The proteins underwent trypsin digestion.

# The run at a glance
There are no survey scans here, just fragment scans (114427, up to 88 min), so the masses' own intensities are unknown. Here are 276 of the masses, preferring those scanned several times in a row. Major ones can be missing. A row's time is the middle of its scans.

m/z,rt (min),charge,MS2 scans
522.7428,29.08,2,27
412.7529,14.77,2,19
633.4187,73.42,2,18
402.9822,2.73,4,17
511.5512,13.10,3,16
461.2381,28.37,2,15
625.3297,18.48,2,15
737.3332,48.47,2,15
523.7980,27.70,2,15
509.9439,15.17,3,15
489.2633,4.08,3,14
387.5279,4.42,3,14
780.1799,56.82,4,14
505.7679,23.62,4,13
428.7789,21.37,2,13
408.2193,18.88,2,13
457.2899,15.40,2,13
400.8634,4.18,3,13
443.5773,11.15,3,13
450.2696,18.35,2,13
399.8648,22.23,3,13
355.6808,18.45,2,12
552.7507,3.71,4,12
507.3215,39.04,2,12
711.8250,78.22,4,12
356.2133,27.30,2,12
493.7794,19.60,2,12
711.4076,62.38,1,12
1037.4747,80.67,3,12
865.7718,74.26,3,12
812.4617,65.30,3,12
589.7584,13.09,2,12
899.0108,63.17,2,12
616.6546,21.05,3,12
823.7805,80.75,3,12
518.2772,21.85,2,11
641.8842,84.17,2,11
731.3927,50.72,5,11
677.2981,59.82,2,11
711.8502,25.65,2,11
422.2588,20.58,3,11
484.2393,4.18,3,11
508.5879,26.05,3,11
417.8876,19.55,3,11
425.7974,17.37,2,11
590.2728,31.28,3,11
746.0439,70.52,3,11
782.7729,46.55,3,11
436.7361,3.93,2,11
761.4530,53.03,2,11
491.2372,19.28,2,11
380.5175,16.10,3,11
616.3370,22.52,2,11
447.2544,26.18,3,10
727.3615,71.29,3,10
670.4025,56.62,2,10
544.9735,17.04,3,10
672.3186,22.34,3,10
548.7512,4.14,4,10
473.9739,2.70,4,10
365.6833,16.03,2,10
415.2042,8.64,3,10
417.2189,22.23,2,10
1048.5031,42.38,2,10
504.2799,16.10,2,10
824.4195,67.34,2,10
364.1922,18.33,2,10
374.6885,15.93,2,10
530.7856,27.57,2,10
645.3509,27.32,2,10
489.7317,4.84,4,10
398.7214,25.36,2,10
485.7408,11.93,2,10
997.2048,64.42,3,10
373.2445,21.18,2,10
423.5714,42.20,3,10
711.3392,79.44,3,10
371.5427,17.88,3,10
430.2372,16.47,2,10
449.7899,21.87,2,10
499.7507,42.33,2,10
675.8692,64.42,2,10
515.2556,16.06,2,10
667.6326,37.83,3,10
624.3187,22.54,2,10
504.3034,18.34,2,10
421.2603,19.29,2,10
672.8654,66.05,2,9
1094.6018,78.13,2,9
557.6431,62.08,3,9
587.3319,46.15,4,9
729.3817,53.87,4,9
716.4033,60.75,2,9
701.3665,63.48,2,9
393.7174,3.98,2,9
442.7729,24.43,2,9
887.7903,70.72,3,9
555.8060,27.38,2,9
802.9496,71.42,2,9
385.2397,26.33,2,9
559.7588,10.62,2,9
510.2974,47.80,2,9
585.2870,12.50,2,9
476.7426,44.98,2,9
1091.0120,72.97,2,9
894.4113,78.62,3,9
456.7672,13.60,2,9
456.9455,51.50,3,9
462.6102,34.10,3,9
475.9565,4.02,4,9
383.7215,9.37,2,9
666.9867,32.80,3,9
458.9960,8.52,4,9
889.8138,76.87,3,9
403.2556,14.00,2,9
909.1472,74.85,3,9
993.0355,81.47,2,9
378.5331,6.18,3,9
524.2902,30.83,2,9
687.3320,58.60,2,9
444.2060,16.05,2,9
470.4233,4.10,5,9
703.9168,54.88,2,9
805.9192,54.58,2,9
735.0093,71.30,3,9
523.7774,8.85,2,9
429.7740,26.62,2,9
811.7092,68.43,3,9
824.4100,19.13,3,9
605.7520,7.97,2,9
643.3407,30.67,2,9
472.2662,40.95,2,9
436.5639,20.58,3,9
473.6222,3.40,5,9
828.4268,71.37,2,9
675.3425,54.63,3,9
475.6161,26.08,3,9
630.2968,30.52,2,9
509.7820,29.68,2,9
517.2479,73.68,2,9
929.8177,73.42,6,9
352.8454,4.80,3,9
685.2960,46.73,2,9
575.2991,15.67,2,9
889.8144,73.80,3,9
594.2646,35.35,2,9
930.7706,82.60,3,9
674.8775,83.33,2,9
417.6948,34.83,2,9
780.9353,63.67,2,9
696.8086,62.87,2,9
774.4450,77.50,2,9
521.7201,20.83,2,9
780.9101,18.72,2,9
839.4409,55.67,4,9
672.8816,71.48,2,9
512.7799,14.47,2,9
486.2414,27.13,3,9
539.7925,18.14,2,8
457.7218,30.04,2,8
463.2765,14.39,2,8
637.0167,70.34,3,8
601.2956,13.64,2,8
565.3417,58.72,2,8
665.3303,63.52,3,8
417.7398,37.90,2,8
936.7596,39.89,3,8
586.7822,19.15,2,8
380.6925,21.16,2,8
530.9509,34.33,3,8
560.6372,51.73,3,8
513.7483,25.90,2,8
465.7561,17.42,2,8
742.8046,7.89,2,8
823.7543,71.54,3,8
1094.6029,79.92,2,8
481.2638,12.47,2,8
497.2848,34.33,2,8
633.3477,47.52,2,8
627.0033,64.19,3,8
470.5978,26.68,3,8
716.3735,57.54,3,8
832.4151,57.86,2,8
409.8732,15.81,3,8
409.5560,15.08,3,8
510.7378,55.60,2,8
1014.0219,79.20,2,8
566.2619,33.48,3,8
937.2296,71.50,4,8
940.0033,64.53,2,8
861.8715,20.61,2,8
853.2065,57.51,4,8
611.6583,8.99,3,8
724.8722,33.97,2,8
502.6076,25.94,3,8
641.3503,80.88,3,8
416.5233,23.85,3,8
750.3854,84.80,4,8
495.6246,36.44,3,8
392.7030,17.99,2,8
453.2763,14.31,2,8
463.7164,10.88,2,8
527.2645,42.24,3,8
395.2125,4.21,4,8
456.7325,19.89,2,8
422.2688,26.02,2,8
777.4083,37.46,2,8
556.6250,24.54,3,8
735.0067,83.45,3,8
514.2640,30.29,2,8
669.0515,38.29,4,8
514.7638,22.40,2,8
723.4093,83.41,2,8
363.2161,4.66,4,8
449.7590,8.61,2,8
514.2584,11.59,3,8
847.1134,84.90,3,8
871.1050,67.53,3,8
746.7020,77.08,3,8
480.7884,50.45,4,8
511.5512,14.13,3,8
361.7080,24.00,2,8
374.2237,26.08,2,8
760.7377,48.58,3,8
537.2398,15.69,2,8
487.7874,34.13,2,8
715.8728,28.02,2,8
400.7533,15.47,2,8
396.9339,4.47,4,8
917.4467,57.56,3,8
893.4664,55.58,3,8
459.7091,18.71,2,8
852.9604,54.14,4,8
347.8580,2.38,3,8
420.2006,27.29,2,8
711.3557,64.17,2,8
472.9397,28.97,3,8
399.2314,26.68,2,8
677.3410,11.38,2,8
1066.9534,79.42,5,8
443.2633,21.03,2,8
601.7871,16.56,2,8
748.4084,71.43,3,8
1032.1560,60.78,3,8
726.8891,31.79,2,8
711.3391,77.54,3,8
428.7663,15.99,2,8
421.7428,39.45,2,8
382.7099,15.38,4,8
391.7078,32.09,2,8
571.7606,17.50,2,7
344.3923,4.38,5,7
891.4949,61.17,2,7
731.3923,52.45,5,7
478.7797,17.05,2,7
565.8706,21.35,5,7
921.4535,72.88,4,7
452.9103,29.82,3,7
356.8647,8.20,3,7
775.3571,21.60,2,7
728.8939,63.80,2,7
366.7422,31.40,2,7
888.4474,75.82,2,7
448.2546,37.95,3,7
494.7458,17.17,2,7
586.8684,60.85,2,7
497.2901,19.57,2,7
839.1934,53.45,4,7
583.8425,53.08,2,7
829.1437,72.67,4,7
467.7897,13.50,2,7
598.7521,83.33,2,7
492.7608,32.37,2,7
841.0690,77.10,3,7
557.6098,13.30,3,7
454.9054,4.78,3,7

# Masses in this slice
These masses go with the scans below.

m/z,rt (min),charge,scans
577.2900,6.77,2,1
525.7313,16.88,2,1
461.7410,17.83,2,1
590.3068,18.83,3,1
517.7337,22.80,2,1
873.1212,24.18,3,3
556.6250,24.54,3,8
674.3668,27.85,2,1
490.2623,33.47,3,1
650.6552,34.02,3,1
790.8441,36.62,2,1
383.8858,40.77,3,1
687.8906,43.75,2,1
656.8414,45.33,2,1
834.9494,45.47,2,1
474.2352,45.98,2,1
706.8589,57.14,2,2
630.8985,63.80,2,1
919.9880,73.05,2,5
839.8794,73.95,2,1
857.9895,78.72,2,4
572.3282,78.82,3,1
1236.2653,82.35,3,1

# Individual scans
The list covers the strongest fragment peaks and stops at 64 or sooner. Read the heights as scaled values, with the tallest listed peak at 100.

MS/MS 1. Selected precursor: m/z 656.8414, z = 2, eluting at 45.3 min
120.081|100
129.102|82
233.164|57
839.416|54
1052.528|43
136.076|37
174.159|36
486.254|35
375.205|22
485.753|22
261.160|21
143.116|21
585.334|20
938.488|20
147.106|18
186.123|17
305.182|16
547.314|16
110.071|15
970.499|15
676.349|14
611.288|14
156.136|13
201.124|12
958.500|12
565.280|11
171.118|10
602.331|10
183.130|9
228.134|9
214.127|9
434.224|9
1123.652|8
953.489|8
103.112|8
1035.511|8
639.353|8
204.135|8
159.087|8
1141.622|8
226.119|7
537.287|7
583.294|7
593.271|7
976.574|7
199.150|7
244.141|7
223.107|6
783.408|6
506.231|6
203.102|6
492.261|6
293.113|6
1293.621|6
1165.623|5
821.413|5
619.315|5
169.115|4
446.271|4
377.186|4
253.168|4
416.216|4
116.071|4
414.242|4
Top hit: FLNVYELETGK (confidence 0.99)
Labelled peaks: imm F (120.081); y1-18 (129.102); imm Y (136.076); y2-18 (186.123); y2 (204.135); internal LN (228.134); a2 (233.164); b2 (261.160); internal YE (293.113); y3 (305.182); b3 (375.205); internal NVY (377.186); y4-18 (416.216); y4 (434.224); y5 (547.314); b5-18 (619.315); y6 (676.349); y7-18 (821.413); y7 (839.416); y8 (938.488); y9-17 (1035.511); y9 (1052.528); y10 (1165.623)

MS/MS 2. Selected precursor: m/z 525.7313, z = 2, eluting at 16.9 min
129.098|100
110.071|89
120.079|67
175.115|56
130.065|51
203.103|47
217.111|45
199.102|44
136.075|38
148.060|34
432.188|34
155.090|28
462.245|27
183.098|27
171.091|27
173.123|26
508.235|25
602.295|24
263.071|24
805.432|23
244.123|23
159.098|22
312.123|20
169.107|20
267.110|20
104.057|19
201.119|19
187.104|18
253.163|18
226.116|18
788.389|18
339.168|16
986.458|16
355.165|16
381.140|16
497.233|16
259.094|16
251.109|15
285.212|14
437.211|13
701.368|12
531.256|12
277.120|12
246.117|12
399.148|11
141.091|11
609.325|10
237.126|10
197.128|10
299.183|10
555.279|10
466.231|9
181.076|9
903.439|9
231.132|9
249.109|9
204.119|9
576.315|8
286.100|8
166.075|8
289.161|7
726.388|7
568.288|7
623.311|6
Top hit: M(+15.99)DSVAVHEF (confidence 0.85); anything else (confidence 0.15)
Labelled peaks: imm H (110.071); imm F (120.079); b2 (263.071); y2-18 (277.120); y3 (432.188); y4 (531.256); b6-64 (555.279); y5 (602.295); y6 (701.368); y7 (788.389)

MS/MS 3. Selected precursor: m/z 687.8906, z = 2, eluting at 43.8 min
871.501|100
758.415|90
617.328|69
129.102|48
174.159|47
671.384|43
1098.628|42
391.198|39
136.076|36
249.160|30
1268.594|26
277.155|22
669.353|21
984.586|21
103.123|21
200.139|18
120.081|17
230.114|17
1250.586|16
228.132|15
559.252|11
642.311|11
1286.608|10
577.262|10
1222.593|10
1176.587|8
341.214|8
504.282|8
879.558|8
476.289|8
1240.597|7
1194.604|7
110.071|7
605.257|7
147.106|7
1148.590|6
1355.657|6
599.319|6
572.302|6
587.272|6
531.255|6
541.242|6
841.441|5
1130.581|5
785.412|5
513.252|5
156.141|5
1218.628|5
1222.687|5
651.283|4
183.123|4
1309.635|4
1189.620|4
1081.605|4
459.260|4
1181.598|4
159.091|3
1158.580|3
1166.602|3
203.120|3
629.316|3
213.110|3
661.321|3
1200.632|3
Top hit: YLNILSPTQVAR (confidence 0.90)
Labelled peaks: imm Y (136.076); internal TQ (230.114); a2 (249.160); b2 (277.155); b3 (391.198); a4 (476.289); b4 (504.282); y6 (671.384); y7 (758.415); y8 (871.501); y9 (984.586); y10-17 (1081.605); y10 (1098.628)

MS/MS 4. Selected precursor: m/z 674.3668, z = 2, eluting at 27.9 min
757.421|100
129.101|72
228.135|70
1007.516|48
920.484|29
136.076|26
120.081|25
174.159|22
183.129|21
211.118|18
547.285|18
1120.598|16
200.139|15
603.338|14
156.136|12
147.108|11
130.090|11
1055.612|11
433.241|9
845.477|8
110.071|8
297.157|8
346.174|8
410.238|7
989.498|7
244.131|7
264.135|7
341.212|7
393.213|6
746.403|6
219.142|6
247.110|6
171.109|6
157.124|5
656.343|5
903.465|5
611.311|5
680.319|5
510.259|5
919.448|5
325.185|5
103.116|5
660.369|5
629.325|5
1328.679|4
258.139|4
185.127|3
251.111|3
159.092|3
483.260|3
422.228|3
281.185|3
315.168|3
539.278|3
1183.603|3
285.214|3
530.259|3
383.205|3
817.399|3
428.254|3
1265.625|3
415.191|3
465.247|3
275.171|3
Top hit: LNISYPINGTQK (confidence 0.99)
Labelled peaks: y1-18 (129.101); imm Y (136.076); a2 (200.139); b2 (228.135); y2 (275.171); internal NIS-18 (297.157); internal NIS (315.168); internal PIN (325.185); b4-18 (410.238); b4 (428.254); y4 (433.241); internal PINGT (483.260); y5-17 (530.259); y5 (547.285); internal PINGTQ (611.311); y6 (660.369); y7 (757.421); y8-17 (903.465); y8 (920.484); y9-18 (989.498); y9 (1007.516); y10 (1120.598); b11-18 (1183.603)

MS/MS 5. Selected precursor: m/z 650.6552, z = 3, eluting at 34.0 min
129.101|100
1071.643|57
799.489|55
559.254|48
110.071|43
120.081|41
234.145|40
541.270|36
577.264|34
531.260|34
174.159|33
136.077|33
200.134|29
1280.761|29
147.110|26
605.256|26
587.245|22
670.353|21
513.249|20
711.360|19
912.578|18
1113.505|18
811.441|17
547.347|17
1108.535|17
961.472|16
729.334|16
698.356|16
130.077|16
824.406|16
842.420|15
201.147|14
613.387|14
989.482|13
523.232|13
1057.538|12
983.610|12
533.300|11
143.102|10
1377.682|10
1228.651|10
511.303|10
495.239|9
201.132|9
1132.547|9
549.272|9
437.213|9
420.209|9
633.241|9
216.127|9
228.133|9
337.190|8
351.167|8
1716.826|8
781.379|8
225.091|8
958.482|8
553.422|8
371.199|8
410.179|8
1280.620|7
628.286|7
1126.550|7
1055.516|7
Top hit: ANSHFATIFYQHLADSK (confidence 0.99)
Labelled peaks: imm H (110.071); imm F (120.081); imm Y (136.077); y2 (234.145); b4 (410.179); y4 (420.209); internal HLAD (437.213); b9^2 (495.239); y5 (533.300); b6 (628.286); y6 (670.353); b7 (729.334); y7-17 (781.379); b8-18 (824.406); b8 (842.420); y8 (961.472); b9 (989.482); y9 (1108.535); b11 (1280.620); b15 (1716.826)

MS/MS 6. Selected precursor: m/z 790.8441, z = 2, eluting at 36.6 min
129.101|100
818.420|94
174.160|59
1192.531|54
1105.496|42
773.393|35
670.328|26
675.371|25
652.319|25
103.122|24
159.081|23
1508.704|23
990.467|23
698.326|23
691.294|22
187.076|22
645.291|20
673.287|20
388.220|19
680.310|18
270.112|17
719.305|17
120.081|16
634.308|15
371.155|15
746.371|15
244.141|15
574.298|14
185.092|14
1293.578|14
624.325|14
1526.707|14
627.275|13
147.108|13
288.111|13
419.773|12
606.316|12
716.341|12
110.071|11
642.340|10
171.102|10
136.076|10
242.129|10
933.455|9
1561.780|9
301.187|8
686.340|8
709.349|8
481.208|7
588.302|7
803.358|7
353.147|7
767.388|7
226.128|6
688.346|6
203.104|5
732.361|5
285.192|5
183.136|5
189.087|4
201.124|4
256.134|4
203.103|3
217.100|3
Top hit: DATTSN(+0.98)GDPFWSGPK (confidence 0.99)
Labelled peaks: imm F (120.081); y1-18 (129.101); b3-18 (270.112); y3 (301.187); b4-18 (371.155); y4 (388.220); y5 (574.298); y7 (818.420); y8 (933.455); y9 (990.467); y10 (1105.496); y11 (1192.531); y12 (1293.578)

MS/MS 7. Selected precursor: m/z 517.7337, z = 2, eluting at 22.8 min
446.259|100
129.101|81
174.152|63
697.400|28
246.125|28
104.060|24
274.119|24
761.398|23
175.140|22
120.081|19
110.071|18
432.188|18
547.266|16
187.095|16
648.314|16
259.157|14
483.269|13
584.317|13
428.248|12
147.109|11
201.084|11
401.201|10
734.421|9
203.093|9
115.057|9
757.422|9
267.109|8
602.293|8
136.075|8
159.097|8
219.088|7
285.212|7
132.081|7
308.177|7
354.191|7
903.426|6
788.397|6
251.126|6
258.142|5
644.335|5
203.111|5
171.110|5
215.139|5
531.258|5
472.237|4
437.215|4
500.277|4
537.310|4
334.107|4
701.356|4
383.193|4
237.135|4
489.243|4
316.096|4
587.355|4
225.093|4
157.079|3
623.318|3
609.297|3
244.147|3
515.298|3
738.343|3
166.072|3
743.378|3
Compared with scan 2, the neutral mass is about 16.00 Da lighter. Shared peaks include that scan's y3, y4, y5, y6 and y7.
Top hit: MDSVAVHEF (confidence 0.90)
Labelled peaks: imm H (110.071); imm F (120.081); b3-18 (316.096); b3 (334.107); y3 (432.188); y4 (531.258); y5 (602.293); y6 (701.356); y7 (788.397); y8 (903.426)

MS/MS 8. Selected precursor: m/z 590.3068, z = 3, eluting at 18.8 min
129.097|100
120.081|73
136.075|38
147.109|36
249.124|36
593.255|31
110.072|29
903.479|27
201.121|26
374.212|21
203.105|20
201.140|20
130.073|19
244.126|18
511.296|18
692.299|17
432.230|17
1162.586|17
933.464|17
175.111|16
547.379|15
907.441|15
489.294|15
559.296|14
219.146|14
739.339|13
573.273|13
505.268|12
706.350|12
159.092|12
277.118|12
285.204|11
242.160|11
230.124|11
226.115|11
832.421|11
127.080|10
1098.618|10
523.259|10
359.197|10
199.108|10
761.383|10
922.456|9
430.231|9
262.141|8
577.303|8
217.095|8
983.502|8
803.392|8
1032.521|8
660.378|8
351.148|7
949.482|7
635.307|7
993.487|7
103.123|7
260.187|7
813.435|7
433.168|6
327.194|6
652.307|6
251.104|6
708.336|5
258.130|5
Top hit: unknown

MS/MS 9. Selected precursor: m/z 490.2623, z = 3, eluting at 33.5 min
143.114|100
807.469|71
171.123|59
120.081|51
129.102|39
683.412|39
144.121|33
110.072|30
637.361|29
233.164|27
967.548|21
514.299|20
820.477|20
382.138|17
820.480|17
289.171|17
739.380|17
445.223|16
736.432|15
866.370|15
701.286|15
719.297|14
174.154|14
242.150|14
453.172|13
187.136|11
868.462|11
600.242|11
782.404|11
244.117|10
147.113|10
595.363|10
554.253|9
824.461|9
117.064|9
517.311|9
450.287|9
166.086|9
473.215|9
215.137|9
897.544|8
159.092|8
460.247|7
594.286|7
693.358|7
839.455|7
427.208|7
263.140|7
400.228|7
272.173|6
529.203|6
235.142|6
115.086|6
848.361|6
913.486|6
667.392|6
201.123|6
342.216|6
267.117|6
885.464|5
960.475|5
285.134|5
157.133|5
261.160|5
Top hit: SGNEIFHGLIQPR at M+1 (confidence 0.55); anything else (confidence 0.45)
Labelled peaks: imm H (110.072); a2 (117.064); imm F (120.081); y2 (272.173); y6^2 (342.216); y3 (400.228); y6 (683.412); y7 (820.480); y8 (967.548)

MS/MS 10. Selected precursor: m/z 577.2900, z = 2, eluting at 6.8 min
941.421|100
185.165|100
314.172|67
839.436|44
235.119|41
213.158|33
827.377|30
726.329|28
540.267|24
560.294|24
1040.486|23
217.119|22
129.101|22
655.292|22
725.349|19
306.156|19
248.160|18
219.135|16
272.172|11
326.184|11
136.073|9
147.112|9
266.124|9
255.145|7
Top hit: IVNTADYETK (confidence 0.99)
Labelled peaks: y1-18 (129.101); imm Y (136.073); y1 (147.112); a2 (185.165); b2 (213.158); y2 (248.160); y4 (540.267); y5 (655.292); y6 (726.329); y7 (827.377); y8 (941.421); y9 (1040.486)

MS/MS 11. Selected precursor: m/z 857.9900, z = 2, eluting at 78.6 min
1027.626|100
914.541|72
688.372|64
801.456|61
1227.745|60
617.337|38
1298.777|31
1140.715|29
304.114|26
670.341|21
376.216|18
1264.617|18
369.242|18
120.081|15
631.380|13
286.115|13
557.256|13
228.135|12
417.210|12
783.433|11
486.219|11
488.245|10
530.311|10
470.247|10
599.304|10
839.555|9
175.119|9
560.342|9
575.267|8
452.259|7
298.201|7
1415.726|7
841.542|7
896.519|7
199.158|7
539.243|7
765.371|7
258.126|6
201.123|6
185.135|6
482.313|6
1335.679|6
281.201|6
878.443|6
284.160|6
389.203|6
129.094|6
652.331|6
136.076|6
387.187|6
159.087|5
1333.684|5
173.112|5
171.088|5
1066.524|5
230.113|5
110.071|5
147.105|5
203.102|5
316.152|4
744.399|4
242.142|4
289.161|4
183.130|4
Top hit: TSDLASIILLASLQNR (confidence 0.99)
Labelled peaks: y1 (175.119); internal SI (201.123); y2 (289.161); b3 (304.114); internal SDL (316.152); internal SDLA (387.187); y4 (530.311); b6-18 (557.256); b6 (575.267); y5 (617.337); b7-18 (670.341); y6 (688.372); b8-18 (783.433); y7 (801.456); b9-18 (896.519); y8 (914.541); y9 (1027.626); y10 (1140.715); y11 (1227.745)

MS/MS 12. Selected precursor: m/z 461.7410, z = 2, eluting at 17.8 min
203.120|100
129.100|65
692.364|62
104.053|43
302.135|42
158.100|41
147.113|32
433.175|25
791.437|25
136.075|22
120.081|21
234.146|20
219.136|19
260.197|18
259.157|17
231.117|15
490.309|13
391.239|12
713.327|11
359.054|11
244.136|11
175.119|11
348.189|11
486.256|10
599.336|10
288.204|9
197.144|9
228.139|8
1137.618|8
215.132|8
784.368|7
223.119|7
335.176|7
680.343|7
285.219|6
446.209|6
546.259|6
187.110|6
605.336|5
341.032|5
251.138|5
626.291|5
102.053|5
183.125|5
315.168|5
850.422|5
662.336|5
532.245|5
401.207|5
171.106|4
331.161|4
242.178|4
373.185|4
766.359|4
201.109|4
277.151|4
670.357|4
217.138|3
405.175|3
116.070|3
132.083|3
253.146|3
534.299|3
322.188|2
Top hit: MVSDVMIK (confidence 0.99)
Labelled peaks: imm M (104.053); y1 (147.113); internal VS (187.110); a2 (203.120); b2 (231.117); y2 (260.197); internal VSD (302.135); y3 (391.239); internal VSDV (401.207); b4 (433.175); y4 (490.309); b5 (532.245); y5 (605.336); y6 (692.364); y7 (791.437)

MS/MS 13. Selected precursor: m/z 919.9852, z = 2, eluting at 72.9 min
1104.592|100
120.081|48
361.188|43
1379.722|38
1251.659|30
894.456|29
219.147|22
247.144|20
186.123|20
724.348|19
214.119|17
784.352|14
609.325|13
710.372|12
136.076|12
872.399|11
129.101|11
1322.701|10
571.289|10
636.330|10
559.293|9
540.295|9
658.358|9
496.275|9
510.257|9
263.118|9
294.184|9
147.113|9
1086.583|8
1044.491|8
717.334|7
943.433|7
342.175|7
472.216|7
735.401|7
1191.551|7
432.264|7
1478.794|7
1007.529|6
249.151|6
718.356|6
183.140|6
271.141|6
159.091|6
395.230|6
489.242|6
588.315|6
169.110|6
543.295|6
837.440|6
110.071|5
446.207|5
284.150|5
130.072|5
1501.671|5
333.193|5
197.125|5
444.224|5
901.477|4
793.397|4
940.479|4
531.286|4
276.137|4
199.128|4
Top hit: FVNVGAFPIGIDVDTFK (confidence 0.99)
Labelled peaks: imm F (120.081); y1-18 (129.101); y1 (147.113); internal VN-28 (186.123); internal VN (214.119); a2 (219.147); b2 (247.144); internal NVG (271.141); internal GAF (276.137); y2 (294.184); a3 (333.193); internal NVGA (342.175); b3 (361.188); y3 (395.230); internal PIGID (496.275); y4 (510.257); b6-17 (571.289); b6 (588.315); y5 (609.325); b7-17 (718.356); y6 (724.348); y7 (837.440); y8 (894.456); y10-18 (1086.583); y10 (1104.592); y11 (1251.659); y12 (1322.701); y13 (1379.722); y14 (1478.794)

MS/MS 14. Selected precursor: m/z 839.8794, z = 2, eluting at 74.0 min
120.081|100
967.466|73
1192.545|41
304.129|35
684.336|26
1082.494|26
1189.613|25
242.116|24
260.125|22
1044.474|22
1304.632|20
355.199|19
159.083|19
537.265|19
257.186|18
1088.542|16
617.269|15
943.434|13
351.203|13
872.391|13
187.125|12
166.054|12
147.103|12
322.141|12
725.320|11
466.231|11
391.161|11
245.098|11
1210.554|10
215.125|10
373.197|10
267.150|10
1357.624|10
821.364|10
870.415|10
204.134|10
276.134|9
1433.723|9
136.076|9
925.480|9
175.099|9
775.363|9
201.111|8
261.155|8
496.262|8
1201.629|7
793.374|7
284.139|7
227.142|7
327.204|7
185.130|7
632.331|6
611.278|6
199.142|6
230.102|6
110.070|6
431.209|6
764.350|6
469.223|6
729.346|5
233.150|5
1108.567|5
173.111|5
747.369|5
Top hit: SSFFQDPWFADFGK (confidence 0.99)
Labelled peaks: imm F (120.081); y2 (204.134); internal FQ (276.134); internal PW (284.139); b3-18 (304.129); b3 (322.141); y3 (351.203); internal FQD (391.161); internal PWF (431.209); y4 (466.231); y5 (537.265); internal PWFAD (617.269); y6 (684.336); y7 (870.415); y8 (967.466); y9 (1082.494); y10-18 (1192.545); y10 (1210.554); y11 (1357.624)

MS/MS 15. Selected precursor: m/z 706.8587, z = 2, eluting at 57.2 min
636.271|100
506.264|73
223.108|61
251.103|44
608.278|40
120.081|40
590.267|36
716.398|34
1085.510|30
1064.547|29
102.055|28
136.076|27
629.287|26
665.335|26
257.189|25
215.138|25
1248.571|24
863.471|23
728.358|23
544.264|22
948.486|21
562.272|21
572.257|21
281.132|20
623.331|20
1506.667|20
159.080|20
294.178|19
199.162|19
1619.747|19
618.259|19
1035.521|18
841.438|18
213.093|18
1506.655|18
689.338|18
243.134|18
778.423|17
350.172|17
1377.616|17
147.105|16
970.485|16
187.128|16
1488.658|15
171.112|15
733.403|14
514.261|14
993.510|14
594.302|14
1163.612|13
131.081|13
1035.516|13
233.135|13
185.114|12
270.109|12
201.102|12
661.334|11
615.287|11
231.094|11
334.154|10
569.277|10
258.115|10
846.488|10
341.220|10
Top hit: SYVAEFPIPDFK (confidence 0.98)
Labelled peaks: imm E (102.055); imm F (120.081); imm Y (136.076); a2 (223.108); b2 (251.103); y2 (294.178); b3 (350.172); y4 (506.264); y6 (716.398); y7 (863.471)

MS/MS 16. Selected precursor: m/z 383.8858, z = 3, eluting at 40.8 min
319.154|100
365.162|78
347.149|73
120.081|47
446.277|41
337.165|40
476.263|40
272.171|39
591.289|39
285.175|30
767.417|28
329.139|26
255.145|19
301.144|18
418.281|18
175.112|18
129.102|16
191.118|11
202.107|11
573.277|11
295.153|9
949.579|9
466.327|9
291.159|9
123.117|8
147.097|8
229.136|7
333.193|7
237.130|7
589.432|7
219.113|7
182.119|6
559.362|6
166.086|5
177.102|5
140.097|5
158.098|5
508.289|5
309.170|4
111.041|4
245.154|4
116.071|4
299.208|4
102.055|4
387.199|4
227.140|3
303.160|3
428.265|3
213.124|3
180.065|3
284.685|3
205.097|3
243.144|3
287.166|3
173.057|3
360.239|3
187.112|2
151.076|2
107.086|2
Top hit: KGFILDGFPR (confidence 0.99)
Labelled peaks: imm F (120.081); y2-17 (255.145); y2 (272.171); b3 (333.193); a4 (418.281); b4-18 (428.265); b4 (446.277); y4 (476.263); b5 (559.362); y5-18 (573.277); y5 (591.289)

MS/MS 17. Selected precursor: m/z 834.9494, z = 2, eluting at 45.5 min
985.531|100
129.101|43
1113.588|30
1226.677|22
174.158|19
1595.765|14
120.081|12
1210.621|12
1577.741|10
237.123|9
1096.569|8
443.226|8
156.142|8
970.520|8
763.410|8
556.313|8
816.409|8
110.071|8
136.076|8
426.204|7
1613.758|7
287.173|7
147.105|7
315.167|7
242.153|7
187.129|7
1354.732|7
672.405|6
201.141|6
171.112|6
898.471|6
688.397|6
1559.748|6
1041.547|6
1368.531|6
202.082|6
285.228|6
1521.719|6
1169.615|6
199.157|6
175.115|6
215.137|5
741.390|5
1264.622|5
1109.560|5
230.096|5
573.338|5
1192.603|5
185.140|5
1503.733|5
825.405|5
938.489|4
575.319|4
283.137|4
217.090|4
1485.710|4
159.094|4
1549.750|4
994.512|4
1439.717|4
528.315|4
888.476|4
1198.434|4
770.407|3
Top hit: SGGLQLQPAEISEIAR (confidence 0.99)
Labelled peaks: b3 (202.082); a4 (287.173); b4 (315.167); b5-17 (426.204); b5 (443.226); a6 (528.315); b6 (556.313); y5 (575.319); y6 (688.397); b8-18 (763.410); y8 (888.476); y9 (985.531); y10-17 (1096.569); y10 (1113.588); y11 (1226.677); y12 (1354.732)

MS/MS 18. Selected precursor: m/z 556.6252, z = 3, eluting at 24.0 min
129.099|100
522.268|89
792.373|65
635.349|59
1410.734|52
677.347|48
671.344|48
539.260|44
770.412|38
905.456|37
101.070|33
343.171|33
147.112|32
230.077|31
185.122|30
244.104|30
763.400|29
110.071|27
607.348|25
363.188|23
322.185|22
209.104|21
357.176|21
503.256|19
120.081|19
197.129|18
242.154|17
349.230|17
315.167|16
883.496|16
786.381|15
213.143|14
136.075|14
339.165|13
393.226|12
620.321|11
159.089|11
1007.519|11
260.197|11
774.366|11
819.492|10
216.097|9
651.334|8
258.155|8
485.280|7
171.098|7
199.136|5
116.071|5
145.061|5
Top hit: not identified

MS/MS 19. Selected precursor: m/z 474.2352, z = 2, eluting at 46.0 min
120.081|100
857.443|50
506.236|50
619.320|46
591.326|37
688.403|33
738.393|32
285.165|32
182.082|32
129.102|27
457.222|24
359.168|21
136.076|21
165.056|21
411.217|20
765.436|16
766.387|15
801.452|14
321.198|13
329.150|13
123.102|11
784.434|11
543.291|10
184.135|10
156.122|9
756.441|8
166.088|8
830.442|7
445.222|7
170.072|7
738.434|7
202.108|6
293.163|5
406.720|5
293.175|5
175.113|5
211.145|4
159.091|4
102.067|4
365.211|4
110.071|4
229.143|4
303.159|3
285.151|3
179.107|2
Top hit: RSDFIFY (confidence 0.90)
Labelled peaks: imm F (120.081); imm Y (136.076); y1 (182.082); y2 (329.150); b3 (359.168); b4 (506.236); a5 (591.326); b5 (619.320); a6 (738.393); b6 (766.387)

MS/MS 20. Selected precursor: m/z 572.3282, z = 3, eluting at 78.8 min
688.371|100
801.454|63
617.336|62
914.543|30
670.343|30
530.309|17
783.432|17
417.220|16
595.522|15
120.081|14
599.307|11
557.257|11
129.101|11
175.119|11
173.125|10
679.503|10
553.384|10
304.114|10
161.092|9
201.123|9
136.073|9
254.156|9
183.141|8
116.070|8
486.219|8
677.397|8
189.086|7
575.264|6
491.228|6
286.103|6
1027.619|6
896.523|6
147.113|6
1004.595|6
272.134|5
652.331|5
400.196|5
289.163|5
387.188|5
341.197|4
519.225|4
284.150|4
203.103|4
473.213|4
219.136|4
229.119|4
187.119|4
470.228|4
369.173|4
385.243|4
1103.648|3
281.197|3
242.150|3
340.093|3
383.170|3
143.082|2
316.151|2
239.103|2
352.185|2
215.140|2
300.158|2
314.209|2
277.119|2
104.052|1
The same neutral mass as scan 11, in a different charge state and at about the same time. Recurring here: scan 11's b6, y1, y2, y4, y5, y6, y7 and y8.
Top hit: TSDLASIILLASLQNR (confidence 0.99)
Labelled peaks: a2 (161.092); y1 (175.119); b2 (189.086); internal SI (201.123); internal DL (229.119); internal LQ (242.150); y2-17 (272.134); b3-18 (286.103); y2 (289.163); internal DLA (300.158); b3 (304.114); internal SII (314.209); internal SDL (316.151); internal LASI (385.243); internal SDLA (387.188); y3-17 (400.196); y3 (417.220); b5-18 (470.228); y4 (530.309); b6-18 (557.257); b6 (575.264); y5 (617.336); b7-18 (670.343); y6 (688.371); b8-18 (783.432); y7 (801.454); b9-18 (896.523); y8 (914.543); b10 (1027.619)

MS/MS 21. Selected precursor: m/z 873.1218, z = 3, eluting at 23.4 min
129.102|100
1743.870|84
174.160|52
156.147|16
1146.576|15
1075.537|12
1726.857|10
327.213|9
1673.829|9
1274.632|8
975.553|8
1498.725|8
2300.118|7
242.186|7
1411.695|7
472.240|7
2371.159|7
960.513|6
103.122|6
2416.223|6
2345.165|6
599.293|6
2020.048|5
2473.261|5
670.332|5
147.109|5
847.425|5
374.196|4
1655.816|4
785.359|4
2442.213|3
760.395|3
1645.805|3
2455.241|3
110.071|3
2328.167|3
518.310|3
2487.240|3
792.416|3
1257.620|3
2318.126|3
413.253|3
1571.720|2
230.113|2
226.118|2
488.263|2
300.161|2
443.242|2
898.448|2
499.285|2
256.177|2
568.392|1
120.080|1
Top hit: no confident match

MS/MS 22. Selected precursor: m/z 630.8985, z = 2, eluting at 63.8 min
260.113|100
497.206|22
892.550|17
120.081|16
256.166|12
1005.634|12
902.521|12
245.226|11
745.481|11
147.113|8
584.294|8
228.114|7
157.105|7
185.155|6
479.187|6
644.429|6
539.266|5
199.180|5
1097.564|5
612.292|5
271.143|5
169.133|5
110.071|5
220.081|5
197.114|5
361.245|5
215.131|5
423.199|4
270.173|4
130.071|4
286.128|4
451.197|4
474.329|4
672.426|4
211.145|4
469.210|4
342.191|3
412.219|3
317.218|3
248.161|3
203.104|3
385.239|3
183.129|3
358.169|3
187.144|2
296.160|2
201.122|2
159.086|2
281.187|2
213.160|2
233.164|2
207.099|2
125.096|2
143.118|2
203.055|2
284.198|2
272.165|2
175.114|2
Top hit: VGVLFTGIILTK (confidence 0.99)
Labelled peaks: imm F (120.081); y1 (147.113); y2 (248.161); b3 (256.166); internal GII (284.198); y3 (361.245); y4 (474.329); y6 (644.429); y7 (745.481); y8 (892.550); y9 (1005.634)

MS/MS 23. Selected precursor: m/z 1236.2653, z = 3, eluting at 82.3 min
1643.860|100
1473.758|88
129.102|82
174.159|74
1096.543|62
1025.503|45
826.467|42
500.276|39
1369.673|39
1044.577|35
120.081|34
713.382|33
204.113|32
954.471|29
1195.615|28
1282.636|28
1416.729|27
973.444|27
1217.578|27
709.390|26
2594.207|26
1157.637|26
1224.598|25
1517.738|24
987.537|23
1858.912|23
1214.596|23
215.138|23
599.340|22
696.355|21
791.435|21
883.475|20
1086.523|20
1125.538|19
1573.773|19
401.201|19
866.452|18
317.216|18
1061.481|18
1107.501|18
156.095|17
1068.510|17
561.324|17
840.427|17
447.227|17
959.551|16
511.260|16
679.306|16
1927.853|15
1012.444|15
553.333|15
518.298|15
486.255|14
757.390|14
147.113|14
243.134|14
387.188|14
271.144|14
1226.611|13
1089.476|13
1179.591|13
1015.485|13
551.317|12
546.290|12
Top hit: ELFGVPDTHEVFFLQGGGTTGFSSVAANMSAAYLGK at M+1 (confidence 0.75); ELFGVPDTHEVFFLQ(+0.98)GGGTTGFSSVAANMSAAYLGK (confidence 0.15)
Deamidation and a 13C precursor both add about 1 Da.
Labelled peaks, taking the likeliest candidate: imm F (120.081); y1-18 (129.102); y1 (147.113); a2 (215.138); b2 (243.134); y3 (317.216); b4 (447.227); a5 (518.298); b5 (546.290); y5 (551.317); internal PDTHEV (679.306); y7 (709.390); y8 (840.427); y9 (954.471); y10 (1025.503); b21-18^2 (1086.523); y11 (1096.543); b10-18 (1107.501); b10 (1125.538); y12 (1195.615); b11 (1224.598); y13 (1282.636); y14 (1369.673); y16 (1573.773)

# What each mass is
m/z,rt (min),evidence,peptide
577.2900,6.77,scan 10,IVNTADYETK
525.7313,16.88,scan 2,M(+15.99)DSVAVHEF
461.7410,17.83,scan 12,MVSDVMIK
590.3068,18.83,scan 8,unlabelled
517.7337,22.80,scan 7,MDSVAVHEF
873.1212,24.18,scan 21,unlabelled
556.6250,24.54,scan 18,unlabelled
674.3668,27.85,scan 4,LNISYPINGTQK
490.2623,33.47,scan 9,SGNEIFHGLIQPR at M+1 (uncertain)
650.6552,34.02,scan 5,ANSHFATIFYQHLADSK
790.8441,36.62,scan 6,DATTSN(+0.98)GDPFWSGPK
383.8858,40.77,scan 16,KGFILDGFPR
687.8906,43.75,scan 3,YLNILSPTQVAR
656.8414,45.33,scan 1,FLNVYELETGK
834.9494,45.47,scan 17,SGGLQLQPAEISEIAR
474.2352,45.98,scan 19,RSDFIFY
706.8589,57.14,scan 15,SYVAEFPIPDFK
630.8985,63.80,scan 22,VGVLFTGIILTK
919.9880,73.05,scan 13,FVNVGAFPIGIDVDTFK
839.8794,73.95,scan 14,SSFFQDPWFADFGK
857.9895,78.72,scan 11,TSDLASIILLASLQNR
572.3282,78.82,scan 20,TSDLASIILLASLQNR
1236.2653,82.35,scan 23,ELFGVPDTHEVFFLQGGGTTGFSSVAANMSAAYLGK at M+1 (uncertain)